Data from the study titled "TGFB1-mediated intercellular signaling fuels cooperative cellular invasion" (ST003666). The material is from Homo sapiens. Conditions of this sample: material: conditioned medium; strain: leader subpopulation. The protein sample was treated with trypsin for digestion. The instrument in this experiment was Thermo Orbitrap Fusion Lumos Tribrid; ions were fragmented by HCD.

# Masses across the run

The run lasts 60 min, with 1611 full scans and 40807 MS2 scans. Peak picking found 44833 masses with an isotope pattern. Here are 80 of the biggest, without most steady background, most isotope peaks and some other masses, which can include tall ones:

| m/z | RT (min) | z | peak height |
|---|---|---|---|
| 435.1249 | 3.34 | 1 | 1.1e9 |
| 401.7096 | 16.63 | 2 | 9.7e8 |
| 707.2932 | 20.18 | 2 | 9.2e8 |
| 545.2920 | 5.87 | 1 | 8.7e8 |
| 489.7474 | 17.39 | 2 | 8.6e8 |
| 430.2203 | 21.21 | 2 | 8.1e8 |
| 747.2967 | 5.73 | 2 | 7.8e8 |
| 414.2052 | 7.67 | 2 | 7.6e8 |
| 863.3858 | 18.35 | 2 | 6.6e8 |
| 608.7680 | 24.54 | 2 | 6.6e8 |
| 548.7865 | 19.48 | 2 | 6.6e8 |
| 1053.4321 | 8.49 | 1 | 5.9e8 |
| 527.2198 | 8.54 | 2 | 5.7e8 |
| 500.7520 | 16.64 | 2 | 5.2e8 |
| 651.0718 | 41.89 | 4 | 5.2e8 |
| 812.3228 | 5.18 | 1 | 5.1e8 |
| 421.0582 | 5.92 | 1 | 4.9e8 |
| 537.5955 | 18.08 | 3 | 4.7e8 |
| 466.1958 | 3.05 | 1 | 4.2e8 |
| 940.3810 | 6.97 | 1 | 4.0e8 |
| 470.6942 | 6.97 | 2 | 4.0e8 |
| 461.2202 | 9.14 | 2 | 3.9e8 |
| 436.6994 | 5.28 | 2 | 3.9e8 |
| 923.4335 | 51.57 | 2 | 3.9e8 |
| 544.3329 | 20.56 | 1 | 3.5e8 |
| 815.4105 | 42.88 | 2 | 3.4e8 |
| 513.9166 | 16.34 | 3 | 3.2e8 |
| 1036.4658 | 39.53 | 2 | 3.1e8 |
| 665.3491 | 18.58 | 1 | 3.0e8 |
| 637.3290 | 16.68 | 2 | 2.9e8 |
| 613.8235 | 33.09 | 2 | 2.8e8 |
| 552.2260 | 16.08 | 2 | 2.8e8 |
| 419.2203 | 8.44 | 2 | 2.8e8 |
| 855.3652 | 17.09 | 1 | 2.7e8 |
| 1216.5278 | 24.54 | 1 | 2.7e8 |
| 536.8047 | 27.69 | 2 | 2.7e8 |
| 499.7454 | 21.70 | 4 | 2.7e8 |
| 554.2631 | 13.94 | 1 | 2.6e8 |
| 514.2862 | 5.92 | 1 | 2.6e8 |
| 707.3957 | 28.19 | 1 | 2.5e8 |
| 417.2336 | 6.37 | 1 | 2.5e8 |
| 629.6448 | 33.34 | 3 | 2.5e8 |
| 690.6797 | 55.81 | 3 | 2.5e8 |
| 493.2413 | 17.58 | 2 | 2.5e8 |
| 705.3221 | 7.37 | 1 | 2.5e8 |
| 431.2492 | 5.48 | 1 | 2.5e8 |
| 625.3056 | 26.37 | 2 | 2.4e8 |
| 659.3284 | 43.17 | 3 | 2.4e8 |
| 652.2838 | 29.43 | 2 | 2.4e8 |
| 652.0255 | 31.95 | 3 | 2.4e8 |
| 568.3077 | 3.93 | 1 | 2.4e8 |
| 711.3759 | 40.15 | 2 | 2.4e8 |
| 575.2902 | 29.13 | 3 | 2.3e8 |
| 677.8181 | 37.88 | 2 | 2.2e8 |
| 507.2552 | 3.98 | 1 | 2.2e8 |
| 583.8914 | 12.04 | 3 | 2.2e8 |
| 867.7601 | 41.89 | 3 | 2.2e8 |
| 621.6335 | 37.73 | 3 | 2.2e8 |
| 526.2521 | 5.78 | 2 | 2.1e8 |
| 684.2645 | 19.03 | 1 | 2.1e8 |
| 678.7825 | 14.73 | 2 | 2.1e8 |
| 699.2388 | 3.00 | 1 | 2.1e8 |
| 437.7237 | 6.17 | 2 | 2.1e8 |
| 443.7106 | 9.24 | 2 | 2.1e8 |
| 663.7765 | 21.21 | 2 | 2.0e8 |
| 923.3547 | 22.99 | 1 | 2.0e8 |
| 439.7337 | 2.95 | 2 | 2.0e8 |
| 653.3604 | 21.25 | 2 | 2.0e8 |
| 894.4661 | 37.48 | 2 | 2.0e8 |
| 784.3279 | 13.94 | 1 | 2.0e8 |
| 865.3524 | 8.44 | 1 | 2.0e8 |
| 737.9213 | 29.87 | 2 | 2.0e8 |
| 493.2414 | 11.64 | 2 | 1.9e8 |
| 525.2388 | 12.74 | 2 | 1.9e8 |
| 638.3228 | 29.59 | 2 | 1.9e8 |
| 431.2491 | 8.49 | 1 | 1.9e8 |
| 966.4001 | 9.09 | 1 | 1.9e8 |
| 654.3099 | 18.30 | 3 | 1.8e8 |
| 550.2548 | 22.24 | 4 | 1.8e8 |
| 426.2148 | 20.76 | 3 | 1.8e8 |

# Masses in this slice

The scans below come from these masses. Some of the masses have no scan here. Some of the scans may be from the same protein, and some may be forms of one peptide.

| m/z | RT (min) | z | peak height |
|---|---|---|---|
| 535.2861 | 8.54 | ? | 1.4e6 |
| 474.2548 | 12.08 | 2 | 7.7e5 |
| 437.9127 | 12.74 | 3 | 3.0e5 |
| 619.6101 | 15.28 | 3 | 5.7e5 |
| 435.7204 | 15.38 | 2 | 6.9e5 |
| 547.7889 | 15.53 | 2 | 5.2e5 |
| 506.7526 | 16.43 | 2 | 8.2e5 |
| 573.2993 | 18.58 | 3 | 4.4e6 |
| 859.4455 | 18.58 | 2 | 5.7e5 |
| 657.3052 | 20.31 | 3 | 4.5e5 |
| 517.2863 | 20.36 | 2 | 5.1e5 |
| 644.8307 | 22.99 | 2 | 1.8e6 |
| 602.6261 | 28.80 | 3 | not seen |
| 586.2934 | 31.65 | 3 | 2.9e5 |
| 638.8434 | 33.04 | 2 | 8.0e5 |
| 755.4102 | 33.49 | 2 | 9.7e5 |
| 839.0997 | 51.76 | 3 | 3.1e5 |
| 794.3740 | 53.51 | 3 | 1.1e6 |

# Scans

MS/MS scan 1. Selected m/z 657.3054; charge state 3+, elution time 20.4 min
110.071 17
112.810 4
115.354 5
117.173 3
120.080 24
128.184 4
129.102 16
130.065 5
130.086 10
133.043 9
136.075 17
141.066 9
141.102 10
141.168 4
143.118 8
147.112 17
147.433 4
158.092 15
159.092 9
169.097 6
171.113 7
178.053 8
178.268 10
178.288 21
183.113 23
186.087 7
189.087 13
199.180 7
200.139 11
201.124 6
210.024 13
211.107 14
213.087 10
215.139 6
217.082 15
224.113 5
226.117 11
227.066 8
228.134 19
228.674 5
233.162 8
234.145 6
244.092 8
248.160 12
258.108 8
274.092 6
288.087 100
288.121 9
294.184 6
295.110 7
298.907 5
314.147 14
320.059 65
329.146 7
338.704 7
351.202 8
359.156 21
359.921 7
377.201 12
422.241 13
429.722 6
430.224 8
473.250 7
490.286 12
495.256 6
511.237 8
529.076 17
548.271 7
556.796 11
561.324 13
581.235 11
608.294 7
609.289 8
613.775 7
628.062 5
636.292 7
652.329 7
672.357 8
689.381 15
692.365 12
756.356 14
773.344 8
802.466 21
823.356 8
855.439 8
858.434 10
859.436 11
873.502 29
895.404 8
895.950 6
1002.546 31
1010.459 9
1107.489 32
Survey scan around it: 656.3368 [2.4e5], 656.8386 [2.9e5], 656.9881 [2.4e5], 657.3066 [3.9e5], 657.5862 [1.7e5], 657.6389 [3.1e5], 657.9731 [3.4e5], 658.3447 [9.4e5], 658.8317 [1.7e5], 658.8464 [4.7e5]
What each peak is: {"imm(H)": 110.071, "imm(F)": 120.080, "y1-H2O": 129.102, "y1-NH3": 130.086, "y1": 147.112, "imm(W)": 159.092, "a2": 200.139, "b2-NH3": 211.107, "b2": 228.134, "y2": 294.184, "y3": 351.202, "y4": 422.241, "y11-H2O²⁺": 613.775, "y6": 652.329, "y14²⁺": 823.356, "y8": 895.404, "y9": 1010.459, "y10": 1107.489}
Assignment: LNPTWNHPDQDTEAGFK - confident

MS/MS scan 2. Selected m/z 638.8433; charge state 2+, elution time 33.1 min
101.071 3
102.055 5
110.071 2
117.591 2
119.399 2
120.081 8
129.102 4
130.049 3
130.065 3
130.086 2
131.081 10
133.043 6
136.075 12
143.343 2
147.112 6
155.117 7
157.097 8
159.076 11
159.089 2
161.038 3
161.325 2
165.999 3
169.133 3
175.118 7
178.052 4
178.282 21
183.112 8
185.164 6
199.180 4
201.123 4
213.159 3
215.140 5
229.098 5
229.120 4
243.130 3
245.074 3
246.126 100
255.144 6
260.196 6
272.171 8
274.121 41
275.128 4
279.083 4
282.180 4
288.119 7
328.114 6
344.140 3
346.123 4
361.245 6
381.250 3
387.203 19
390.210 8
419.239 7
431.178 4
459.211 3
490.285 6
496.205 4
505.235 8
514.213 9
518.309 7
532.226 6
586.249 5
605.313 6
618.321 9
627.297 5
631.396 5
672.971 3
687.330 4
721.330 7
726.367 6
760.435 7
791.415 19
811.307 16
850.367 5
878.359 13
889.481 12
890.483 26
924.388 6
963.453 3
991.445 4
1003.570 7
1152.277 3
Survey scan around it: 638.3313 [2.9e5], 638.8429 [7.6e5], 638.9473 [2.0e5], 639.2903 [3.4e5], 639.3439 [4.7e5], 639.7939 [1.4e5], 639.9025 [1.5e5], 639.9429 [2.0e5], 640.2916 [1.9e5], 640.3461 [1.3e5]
What each peak is: {"imm(E)": 102.055, "y1-H2O": 129.102, "y1-NH3": 130.086, "a1": 133.043, "y1": 147.112, "a2": 246.126, "y2": 260.196, "b2": 274.121, "int(DET-H2O)": 328.114, "int(DET)": 346.123, "y3": 361.245, "b3": 387.203, "int(SVDE)": 431.178, "int(DETI)": 459.211, "y4": 490.285, "y5": 605.313, "y7": 791.415, "y8": 890.483, "y9": 1003.570}
Assignment: C(+57.02)LIVSVDETIK - confident

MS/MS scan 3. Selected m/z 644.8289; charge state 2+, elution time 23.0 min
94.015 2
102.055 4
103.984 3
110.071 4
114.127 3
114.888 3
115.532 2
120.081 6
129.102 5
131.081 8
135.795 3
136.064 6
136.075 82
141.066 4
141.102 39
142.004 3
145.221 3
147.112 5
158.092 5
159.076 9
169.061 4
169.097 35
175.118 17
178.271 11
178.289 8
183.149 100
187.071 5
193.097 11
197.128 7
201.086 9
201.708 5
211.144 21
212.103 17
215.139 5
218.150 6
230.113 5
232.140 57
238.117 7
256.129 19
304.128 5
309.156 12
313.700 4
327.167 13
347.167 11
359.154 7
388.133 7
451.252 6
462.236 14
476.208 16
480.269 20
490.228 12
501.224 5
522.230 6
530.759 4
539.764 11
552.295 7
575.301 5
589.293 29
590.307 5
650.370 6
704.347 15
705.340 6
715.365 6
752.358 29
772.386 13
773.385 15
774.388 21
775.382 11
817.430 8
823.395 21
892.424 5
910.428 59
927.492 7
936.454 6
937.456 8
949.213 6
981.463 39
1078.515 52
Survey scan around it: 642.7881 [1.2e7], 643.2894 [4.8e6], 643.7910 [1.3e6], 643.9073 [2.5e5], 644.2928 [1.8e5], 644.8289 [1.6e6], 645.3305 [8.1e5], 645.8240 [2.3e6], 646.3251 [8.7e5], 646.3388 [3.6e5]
What each peak is: {"imm(E)": 102.055, "int(AS-CO)": 131.081, "imm(Y)": 136.075, "int(AS-H2O)": 141.066, "int(PA-CO)": 141.102, "y1-NH3": 158.092, "int(AS)": 159.076, "int(PA)": 169.097, "y1": 175.118, "a2": 183.149, "b2": 211.144, "int(ASA-H2O)": 212.103, "int(ASA)": 230.113, "y2": 232.140, "int(PAS-H2O)": 238.117, "int(PAS)": 256.129, "int(PASA)": 327.167, "y3": 347.167, "y4": 476.208, "int(PASAY)": 490.228, "y10-H2O²⁺": 530.759, "y10²⁺": 539.764, "y5": 589.293, "y6": 752.358, "y7": 823.395, "y8": 910.428, "y9": 981.463, "y10": 1078.515}
Assignment: PLPASAYIEDGR - confident

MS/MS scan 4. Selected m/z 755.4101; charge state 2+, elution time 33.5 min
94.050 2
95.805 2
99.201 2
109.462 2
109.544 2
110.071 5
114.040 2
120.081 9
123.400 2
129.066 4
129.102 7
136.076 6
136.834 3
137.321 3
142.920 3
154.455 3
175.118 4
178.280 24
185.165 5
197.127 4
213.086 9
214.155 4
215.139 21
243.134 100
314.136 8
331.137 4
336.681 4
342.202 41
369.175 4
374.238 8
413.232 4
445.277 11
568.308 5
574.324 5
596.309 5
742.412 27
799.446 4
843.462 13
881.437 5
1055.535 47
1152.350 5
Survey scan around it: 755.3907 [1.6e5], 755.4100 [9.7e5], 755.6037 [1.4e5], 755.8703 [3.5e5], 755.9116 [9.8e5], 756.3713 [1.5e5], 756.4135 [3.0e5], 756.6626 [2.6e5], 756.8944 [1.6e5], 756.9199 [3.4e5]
What each peak is: {"int(AG)": 129.066, "y1-H2O": 129.102, "int(PD)": 213.086, "a2": 215.139, "b2": 243.134, "int(PDT)": 314.136, "b3": 342.202, "int(PAEA)": 369.175, "y4": 374.238, "y9-H2O²⁺": 413.232, "y5": 445.277, "y6": 574.324, "y8": 742.412, "y9": 843.462, "y11": 1055.535}
Assignment: IEVIPDTPAEAGGLK - confident

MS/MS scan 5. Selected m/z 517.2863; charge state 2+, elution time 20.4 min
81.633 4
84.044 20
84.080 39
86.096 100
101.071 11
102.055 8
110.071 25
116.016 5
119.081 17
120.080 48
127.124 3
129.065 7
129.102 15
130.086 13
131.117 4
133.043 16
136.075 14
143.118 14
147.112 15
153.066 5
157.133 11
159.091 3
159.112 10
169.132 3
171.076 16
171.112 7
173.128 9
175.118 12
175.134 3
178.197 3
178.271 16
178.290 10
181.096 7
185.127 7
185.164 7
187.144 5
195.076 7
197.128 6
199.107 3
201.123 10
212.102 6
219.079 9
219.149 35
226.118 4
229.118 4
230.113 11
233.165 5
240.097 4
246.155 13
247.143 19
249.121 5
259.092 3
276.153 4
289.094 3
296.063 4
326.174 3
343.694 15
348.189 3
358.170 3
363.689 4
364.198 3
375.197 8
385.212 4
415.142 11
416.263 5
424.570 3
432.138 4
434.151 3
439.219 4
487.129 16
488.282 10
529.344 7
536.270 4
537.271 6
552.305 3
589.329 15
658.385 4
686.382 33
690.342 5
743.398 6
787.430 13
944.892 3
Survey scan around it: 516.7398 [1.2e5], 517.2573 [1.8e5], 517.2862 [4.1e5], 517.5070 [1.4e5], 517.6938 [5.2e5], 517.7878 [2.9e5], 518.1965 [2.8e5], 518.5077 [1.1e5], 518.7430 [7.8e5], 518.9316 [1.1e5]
What each peak is: {"imm(E-H2O)": 84.044, "imm(L/I)": 86.096, "imm(E)": 102.055, "imm(F)": 120.080, "y1": 175.118, "a2": 219.149, "y2": 246.155, "b2": 247.143, "y6²⁺": 343.694, "b3": 348.189, "y3-NH3": 358.170, "y3": 375.197, "y7-H2O²⁺": 385.212, "y4": 488.282, "y5": 589.329, "y6": 686.382, "y7": 787.430}
Assignment: VFTPTIEAR - confident

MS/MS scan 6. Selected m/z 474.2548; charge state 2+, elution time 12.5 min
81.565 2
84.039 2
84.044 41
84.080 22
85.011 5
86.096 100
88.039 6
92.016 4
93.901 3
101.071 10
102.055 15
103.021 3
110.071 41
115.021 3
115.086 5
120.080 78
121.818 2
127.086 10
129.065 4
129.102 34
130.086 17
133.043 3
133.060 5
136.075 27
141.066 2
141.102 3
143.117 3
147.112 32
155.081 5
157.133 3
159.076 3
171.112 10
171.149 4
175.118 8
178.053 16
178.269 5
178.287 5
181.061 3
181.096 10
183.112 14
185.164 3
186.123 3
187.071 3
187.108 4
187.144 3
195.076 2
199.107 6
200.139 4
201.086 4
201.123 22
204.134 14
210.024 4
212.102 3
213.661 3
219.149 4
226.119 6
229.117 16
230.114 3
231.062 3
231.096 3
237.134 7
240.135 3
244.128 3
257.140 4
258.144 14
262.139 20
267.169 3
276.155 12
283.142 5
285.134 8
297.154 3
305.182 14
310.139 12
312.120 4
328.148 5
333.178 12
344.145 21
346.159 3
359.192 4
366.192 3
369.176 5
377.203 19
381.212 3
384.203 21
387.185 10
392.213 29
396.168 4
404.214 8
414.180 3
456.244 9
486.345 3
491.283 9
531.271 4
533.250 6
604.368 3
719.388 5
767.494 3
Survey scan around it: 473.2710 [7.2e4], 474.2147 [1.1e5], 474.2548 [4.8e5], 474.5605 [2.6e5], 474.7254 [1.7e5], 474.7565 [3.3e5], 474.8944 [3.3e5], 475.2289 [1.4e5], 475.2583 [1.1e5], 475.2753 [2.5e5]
What each peak is: {"imm(K-NH3)": 84.080, "imm(L/I)": 86.096, "imm(D)": 88.039, "y1-H2O": 129.102, "y1-NH3": 130.086, "y1": 147.112, "y2-H2O": 186.123, "y2-NH3": 187.108, "a2": 201.123, "y2": 204.134, "b2": 229.117, "y3": 305.182, "b3": 344.145, "y4": 392.213, "y5": 491.283, "y6": 604.368, "y7": 719.388}
Assignment: LDDLVSTGK - confident

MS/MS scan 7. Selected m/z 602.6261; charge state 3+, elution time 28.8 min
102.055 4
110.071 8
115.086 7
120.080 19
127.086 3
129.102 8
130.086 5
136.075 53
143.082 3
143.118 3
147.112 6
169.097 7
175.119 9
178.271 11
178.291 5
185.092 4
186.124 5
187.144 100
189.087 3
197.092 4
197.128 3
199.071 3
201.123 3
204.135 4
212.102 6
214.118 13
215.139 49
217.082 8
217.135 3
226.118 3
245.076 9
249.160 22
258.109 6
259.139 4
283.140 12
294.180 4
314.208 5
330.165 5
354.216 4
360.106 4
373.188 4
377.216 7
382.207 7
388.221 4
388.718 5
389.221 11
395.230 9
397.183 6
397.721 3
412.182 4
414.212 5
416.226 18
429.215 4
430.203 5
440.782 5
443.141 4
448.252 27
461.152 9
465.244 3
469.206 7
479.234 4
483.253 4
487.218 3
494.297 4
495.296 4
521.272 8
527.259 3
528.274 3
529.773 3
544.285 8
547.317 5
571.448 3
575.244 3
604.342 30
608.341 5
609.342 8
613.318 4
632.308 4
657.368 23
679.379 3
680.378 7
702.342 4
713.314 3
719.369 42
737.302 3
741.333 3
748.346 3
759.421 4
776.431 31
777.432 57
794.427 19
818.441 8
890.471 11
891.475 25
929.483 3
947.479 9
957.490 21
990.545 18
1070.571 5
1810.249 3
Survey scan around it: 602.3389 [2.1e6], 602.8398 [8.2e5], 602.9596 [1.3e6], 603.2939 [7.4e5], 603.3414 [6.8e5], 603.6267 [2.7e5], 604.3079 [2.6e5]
What each peak is: {"imm(E)": 102.055, "a2": 115.086, "imm(F)": 120.080, "b2": 143.082, "y1": 175.119, "y2-NH3": 259.139, "b4-H2O": 283.140, "int(PFQ)": 373.188, "y3": 377.216, "b5-H2O": 412.182, "y4": 448.252, "y9-H2O²⁺": 465.244, "b6-H2O": 469.206, "b6": 487.218, "y5": 547.317, "y6": 604.342, "y7-NH3": 702.342, "y7": 719.369, "y8": 818.441, "y9": 947.479}
Assignment: AAGTEGPFQEVDGVATTR - confident
Likely also present: TLVNPANVTFK (2+), giving y1 147.112, b2 215.139, y2 294.180, b3 314.208, y3 395.230, y4 494.297, y5 608.341, y6 679.379, y7 776.431, y8 890.471

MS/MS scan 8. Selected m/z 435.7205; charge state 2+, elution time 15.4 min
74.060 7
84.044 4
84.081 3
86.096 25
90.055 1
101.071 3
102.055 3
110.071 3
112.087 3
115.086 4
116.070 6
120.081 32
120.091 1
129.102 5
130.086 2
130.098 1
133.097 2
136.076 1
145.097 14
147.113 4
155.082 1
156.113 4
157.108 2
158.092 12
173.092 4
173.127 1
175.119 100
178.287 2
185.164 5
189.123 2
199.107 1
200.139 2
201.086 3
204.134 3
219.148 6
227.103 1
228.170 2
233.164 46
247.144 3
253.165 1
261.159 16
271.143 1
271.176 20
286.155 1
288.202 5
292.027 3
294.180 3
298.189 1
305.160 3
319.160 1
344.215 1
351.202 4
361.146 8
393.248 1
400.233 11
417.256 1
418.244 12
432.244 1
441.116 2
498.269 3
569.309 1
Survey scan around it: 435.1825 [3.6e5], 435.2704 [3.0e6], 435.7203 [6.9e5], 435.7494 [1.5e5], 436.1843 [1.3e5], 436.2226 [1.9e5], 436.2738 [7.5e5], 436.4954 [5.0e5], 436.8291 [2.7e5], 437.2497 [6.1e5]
What each peak is: {"a1": 74.060, "imm(E-H2O)": 84.044, "imm(K-NH3)": 84.081, "imm(E)": 102.055, "imm(F)": 120.081, "y1-H2O": 129.102, "y1-NH3": 130.086, "a2": 145.097, "y1": 147.113, "b2-H2O": 155.082, "b2": 173.092, "y2": 294.180, "y3": 351.202, "y4": 498.269, "y5": 569.309}
Assignment: TAEAFGFK - probable

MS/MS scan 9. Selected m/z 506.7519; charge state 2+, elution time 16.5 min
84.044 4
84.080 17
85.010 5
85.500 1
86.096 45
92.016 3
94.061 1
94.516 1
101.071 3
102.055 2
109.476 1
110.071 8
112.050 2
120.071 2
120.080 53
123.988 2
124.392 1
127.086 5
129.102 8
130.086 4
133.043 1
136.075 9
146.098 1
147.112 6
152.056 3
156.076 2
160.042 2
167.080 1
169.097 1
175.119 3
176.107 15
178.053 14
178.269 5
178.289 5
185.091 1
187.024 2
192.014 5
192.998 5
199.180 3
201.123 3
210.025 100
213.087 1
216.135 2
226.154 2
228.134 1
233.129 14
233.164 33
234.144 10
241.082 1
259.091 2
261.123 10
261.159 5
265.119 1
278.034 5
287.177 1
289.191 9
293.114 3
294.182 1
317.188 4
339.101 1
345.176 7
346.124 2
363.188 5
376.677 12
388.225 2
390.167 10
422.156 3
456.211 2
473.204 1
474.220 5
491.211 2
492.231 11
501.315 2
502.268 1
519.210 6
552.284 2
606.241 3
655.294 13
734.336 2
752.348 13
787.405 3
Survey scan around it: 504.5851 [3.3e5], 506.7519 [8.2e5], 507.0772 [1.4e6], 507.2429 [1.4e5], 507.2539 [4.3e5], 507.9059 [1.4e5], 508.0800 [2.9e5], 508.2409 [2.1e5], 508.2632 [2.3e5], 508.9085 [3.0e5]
What each peak is: {"imm(E-H2O)": 84.044, "imm(K-NH3)": 84.080, "imm(L/I)": 86.096, "imm(E)": 102.055, "imm(F)": 120.080, "y1-H2O": 129.102, "y1-NH3": 130.086, "imm(Y)": 136.075, "y1": 147.112, "y2-H2O": 216.135, "int(PY-CO)": 233.129, "a2": 233.164, "y2": 234.144, "int(EE-H2O)": 241.082, "int(EE)": 259.091, "int(PY)": 261.123, "b2": 261.159, "int(YE-CO)": 265.119, "int(YE)": 293.114, "y3-H2O": 345.176, "int(EES)": 346.124, "y3": 363.188, "y6²⁺": 376.677, "int(PYE)": 390.167, "int(YEE)": 422.156, "y4-H2O": 474.220, "y4": 492.231, "int(PYEE)": 519.210, "int(PYEES)": 606.241, "y5": 655.294, "y6-H2O": 734.336, "y6": 752.348}
Assignment: LFPYEESK - confident

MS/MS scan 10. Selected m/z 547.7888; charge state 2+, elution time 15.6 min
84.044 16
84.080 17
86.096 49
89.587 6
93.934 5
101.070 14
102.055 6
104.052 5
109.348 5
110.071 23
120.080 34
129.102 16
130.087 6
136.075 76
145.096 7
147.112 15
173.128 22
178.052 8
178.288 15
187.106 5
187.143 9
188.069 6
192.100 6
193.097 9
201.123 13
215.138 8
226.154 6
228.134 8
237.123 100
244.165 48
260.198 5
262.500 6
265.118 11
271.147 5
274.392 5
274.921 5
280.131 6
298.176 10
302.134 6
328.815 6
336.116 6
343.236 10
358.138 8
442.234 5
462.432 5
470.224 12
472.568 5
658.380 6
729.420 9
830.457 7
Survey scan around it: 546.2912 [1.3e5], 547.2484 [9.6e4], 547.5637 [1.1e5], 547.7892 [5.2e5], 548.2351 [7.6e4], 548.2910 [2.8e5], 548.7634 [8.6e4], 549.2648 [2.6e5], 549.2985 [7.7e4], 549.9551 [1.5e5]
What each peak is: {"imm(E-H2O)": 84.044, "imm(K-NH3)": 84.080, "imm(E)": 102.055, "y1-H2O": 129.102, "y1-NH3": 130.087, "imm(Y)": 136.075, "y1": 147.112, "int(VS)": 187.106, "y2-H2O": 226.154, "a2": 237.123, "y2": 244.165, "b2": 265.118, "int(TAE)": 302.134, "y3": 343.236, "y6": 658.380, "y7": 729.420, "y8": 830.457}
Assignment: TYTAEVSVPK - confident

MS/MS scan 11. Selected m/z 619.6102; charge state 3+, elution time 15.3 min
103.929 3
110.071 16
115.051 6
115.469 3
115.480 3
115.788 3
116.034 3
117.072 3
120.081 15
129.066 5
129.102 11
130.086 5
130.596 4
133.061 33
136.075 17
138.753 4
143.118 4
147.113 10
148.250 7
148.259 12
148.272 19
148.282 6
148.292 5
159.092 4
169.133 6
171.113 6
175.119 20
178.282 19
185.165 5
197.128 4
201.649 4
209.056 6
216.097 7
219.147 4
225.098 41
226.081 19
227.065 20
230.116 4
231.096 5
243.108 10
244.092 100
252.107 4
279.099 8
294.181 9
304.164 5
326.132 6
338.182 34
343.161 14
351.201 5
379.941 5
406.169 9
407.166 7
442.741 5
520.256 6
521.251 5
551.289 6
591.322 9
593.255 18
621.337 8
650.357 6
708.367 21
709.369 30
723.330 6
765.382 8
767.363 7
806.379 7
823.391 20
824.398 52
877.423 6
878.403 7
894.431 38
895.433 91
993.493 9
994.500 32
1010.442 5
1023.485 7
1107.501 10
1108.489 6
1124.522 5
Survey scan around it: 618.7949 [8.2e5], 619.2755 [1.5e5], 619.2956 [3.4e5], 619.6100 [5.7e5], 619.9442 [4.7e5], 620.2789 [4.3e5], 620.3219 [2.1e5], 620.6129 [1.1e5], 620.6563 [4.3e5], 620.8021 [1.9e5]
Against scan 1, the neutral mass is about 113.09 Da lighter. Shared peaks include scan 1's y1, y2, y3, y9 and y10.
What each peak is: {"imm(H)": 110.071, "imm(F)": 120.081, "y1-H2O": 129.102, "y1-NH3": 130.086, "y1": 147.113, "imm(W)": 159.092, "y2": 294.181, "y3": 351.201, "y5": 551.289, "y7": 767.363, "y8-NH3": 878.403, "y8": 895.433, "y9": 1010.442, "y10": 1107.501}
Assignment: NPTWNHPDQDTEAGFK - confident

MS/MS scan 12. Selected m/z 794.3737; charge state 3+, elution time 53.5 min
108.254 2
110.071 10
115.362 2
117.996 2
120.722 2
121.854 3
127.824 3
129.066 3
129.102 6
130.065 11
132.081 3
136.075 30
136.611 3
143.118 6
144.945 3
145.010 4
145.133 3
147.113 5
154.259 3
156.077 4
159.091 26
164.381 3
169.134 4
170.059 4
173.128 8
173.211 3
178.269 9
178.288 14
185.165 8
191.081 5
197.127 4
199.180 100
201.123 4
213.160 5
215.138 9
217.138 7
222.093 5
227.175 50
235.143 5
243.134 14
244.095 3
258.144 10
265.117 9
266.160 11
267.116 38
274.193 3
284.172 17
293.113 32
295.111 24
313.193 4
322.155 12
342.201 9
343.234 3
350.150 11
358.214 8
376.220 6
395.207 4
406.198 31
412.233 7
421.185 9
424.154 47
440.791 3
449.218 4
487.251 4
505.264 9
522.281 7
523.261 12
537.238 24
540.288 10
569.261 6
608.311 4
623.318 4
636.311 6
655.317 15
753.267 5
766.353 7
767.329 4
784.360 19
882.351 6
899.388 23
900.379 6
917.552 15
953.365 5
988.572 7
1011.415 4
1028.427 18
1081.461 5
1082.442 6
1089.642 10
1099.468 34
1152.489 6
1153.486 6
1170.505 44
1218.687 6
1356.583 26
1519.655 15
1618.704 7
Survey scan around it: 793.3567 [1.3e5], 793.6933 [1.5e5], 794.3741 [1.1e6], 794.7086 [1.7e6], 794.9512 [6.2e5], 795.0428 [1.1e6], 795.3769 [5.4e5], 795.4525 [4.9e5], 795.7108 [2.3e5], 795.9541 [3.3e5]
What each peak is: {"imm(H)": 110.071, "y1-H2O": 129.102, "imm(Y)": 136.075, "y1": 147.113, "imm(W)": 159.091, "int(LV-CO)": 185.165, "a2": 199.180, "int(LV)": 213.160, "int(EL-CO)": 215.138, "b2": 227.175, "int(EL)": 243.134, "int(DQ)": 244.095, "int(YE-CO)": 265.117, "y2-H2O": 266.160, "int(MY-CO)": 267.116, "y2": 284.172, "int(YE)": 293.113, "int(MY)": 295.111, "int(YW-CO)": 322.155, "int(ELV)": 342.201, "int(YW)": 350.150, "b3": 358.214, "y3-NH3": 395.207, "int(YEL)": 406.198, "y3": 412.233, "int(YWA)": 421.185, "int(MYE)": 424.154, "int(VYW)": 449.218, "int(YELV)": 505.264, "y4-H2O": 522.281, "y4-NH3": 523.261, "int(IMYE)": 537.238, "y4": 540.288, "y5": 655.317, "y6-H2O": 766.353, "y6-NH3": 767.329, "y6": 784.360, "y7-NH3": 882.351, "y7": 899.388, "y8": 1028.427, "y9-H2O": 1081.461, "y9-NH3": 1082.442, "y9": 1099.468, "y10-H2O": 1152.489, "y10-NH3": 1153.486, "y10": 1170.505, "y11": 1356.583, "y12": 1519.655, "y13": 1618.704}
Assignment: IIMYELVYWAAEDEDQQHK - confident

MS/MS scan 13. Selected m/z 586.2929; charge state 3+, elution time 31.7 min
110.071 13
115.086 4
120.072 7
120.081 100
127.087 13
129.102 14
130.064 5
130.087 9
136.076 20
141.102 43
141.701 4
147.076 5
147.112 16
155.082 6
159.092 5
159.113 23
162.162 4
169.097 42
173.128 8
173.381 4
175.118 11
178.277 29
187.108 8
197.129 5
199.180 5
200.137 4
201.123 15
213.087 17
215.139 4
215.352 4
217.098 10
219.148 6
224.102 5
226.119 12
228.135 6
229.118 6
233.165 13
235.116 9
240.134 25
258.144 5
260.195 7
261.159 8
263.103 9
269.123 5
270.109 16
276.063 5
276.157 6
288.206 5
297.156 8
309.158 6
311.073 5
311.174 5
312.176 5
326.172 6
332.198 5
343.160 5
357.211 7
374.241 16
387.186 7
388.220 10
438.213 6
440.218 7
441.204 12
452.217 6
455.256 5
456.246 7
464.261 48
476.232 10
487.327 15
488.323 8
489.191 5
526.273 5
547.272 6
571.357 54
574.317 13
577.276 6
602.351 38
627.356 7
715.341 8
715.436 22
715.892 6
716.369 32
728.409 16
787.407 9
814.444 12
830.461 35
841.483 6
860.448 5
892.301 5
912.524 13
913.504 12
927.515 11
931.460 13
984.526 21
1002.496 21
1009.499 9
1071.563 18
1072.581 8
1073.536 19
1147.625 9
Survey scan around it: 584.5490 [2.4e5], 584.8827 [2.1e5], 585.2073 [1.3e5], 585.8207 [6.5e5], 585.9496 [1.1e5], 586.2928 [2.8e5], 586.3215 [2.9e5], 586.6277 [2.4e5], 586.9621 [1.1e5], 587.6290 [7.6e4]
What each peak is: {"imm(H)": 110.071, "imm(F)": 120.081, "y1": 175.118, "b2": 263.103, "y5": 571.357, "y10²⁺": 574.317, "y7": 814.444, "y8": 913.504, "y10": 1147.625}
Assignment: FDLSM(+15.99)PHVQDPSLVR - probable
Likely also present: VSGPDLDLNLK (2+), giving y1 147.112, b2 187.108, y2 260.195, y3 374.241, y4 487.327, y5 602.351, y6 715.436, y7 830.461, y8 927.515, y10 1071.563

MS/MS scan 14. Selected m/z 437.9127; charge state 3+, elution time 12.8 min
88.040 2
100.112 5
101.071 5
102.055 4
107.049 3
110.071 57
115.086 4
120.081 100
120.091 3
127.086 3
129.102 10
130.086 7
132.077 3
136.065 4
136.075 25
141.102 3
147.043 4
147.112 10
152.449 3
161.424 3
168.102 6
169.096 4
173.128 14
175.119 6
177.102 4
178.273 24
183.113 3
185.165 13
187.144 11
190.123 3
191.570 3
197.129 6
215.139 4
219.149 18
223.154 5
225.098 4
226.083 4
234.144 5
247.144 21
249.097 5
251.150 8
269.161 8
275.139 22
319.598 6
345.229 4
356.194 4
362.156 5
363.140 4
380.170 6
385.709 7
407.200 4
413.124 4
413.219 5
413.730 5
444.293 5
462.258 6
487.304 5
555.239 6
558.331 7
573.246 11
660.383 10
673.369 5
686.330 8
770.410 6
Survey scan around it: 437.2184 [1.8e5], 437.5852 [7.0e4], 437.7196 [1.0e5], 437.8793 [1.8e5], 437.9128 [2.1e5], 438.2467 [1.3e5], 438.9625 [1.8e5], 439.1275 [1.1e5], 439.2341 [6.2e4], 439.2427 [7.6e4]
What each peak is: {"imm(D)": 88.040, "y1-H2O": 129.102, "y1-NH3": 130.086, "y1": 147.112, "a2": 185.165, "y7²⁺": 385.709, "y4": 487.304, "y5": 558.331, "y6": 673.369, "y7": 770.410}
Assignment: LVLTDPDAPSRK - likely

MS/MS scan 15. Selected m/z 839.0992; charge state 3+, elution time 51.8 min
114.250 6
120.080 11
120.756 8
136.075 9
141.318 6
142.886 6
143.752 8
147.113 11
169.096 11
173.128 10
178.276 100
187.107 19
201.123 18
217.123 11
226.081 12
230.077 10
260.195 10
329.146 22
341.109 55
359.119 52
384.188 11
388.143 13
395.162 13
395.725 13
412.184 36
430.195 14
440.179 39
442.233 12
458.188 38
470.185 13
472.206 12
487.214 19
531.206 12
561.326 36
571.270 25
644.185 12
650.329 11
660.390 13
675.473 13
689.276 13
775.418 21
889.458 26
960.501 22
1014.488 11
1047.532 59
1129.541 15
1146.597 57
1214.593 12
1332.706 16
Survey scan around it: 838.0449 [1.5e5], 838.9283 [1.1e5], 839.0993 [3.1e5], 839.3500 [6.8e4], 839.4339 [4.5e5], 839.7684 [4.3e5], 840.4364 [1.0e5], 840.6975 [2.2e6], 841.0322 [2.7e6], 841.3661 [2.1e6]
What each peak is: {"y1": 147.113, "int(SV-H2O)": 169.096, "int(IS-CO)": 173.128, "int(SV)": 187.107, "int(IS)": 201.123, "b2-H2O": 226.081, "int(ND)": 230.077, "y2": 260.195, "int(NDV)": 329.146, "b3-H2O": 341.109, "b3": 359.119, "int(SAND)": 388.143, "a4": 430.195, "b4-H2O": 440.179, "b4": 458.188, "y5": 561.326, "b5": 571.270, "y6": 660.390, "y7": 775.418, "y8": 889.458, "y9": 960.501, "y10": 1047.532, "y11": 1146.597, "y13": 1332.706}
Assignment: ENDVIISINGQSVVSANDVSDVIK - confident

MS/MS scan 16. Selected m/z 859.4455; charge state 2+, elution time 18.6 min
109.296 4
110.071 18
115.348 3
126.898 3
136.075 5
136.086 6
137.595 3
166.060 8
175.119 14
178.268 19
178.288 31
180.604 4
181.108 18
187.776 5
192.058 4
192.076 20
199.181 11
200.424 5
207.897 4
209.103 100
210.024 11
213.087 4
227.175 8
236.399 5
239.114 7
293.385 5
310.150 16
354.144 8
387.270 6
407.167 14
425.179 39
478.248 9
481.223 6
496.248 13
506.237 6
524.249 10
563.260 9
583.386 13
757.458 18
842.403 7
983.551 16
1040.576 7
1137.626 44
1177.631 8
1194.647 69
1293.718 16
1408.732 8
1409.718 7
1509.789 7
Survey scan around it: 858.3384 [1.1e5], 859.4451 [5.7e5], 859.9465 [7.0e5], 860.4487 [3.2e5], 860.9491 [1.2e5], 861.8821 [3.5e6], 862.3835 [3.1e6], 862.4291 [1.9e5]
What each peak is: {"imm(H)": 110.071, "y1": 175.119, "a2": 181.108, "b2": 209.103, "int(HT)": 239.114, "b3": 310.150, "y3": 387.270, "b4-H2O": 407.167, "b4": 425.179, "b10²⁺": 481.223, "a5": 496.248, "b5-H2O": 506.237, "b5": 524.249, "b6-H2O": 563.260, "y5": 583.386, "y7": 757.458, "y9": 983.551, "y10": 1040.576, "y11": 1137.626, "y12-NH3": 1177.631, "y12": 1194.647, "y13": 1293.718, "y14": 1408.732, "y15": 1509.789}
Assignment: AHTDVGPGPESSPVLVR - confident

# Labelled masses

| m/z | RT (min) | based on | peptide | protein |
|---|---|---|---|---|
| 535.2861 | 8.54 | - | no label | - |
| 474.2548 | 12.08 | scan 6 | LDDLVSTGK | DDX1 |
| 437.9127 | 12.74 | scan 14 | LVLTDPDAPSRK (uncertain) | PEBP1, if the peptide is right |
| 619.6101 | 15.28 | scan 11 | NPTWNHPDQDTEAGFK | MYG1 |
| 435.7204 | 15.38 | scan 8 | TAEAFGFK | FSCN1 |
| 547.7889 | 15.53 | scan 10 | TYTAEVSVPK | LTA4H |
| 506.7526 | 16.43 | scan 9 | LFPYEESK | HDGF |
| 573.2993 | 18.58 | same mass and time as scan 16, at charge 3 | AHTDVGPGPESSPVLVR | PTPRF |
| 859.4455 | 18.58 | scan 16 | AHTDVGPGPESSPVLVR | PTPRF |
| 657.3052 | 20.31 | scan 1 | LNPTWNHPDQDTEAGFK | MYG1 |
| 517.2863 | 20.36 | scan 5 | VFTPTIEAR | PTPRF |
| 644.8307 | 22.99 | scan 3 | PLPASAYIEDGR | PTPRF |
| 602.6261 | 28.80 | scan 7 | AAGTEGPFQEVDGVATTR | PTPRF |
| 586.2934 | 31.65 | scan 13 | FDLSM(+15.99)PHVQDPSLVR | PTPRF |
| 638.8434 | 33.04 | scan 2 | C(+57.02)LIVSVDETIK | CCT7 |
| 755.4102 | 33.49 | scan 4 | IEVIPDTPAEAGGLK | HTRA1 |
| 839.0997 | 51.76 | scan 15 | ENDVIISINGQSVVSANDVSDVIK | HTRA1 |
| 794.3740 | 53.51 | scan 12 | IIMYELVYWAAEDEDQQHK | PTPRF |

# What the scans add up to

- Scans 1 and 11: 2 peptides of MYG1 exonuclease (MYG1, Q9HB07). These scans cover residues 202-218 of its 376 residues.
- Scans 3, 5, 7, 12, 13 and 16: 6 peptides of Receptor-type tyrosine-protein phosphatase F (PTPRF, P10586). These scans cover residues 356-373, 540-558, 592-600, 686-702 and 1104-1130 of its 1907 residues.
- Scans 4 and 15: 2 peptides of Serine protease HTRA1 (HTRA1, Q92743). These scans cover residues 415-453 of its 480 residues.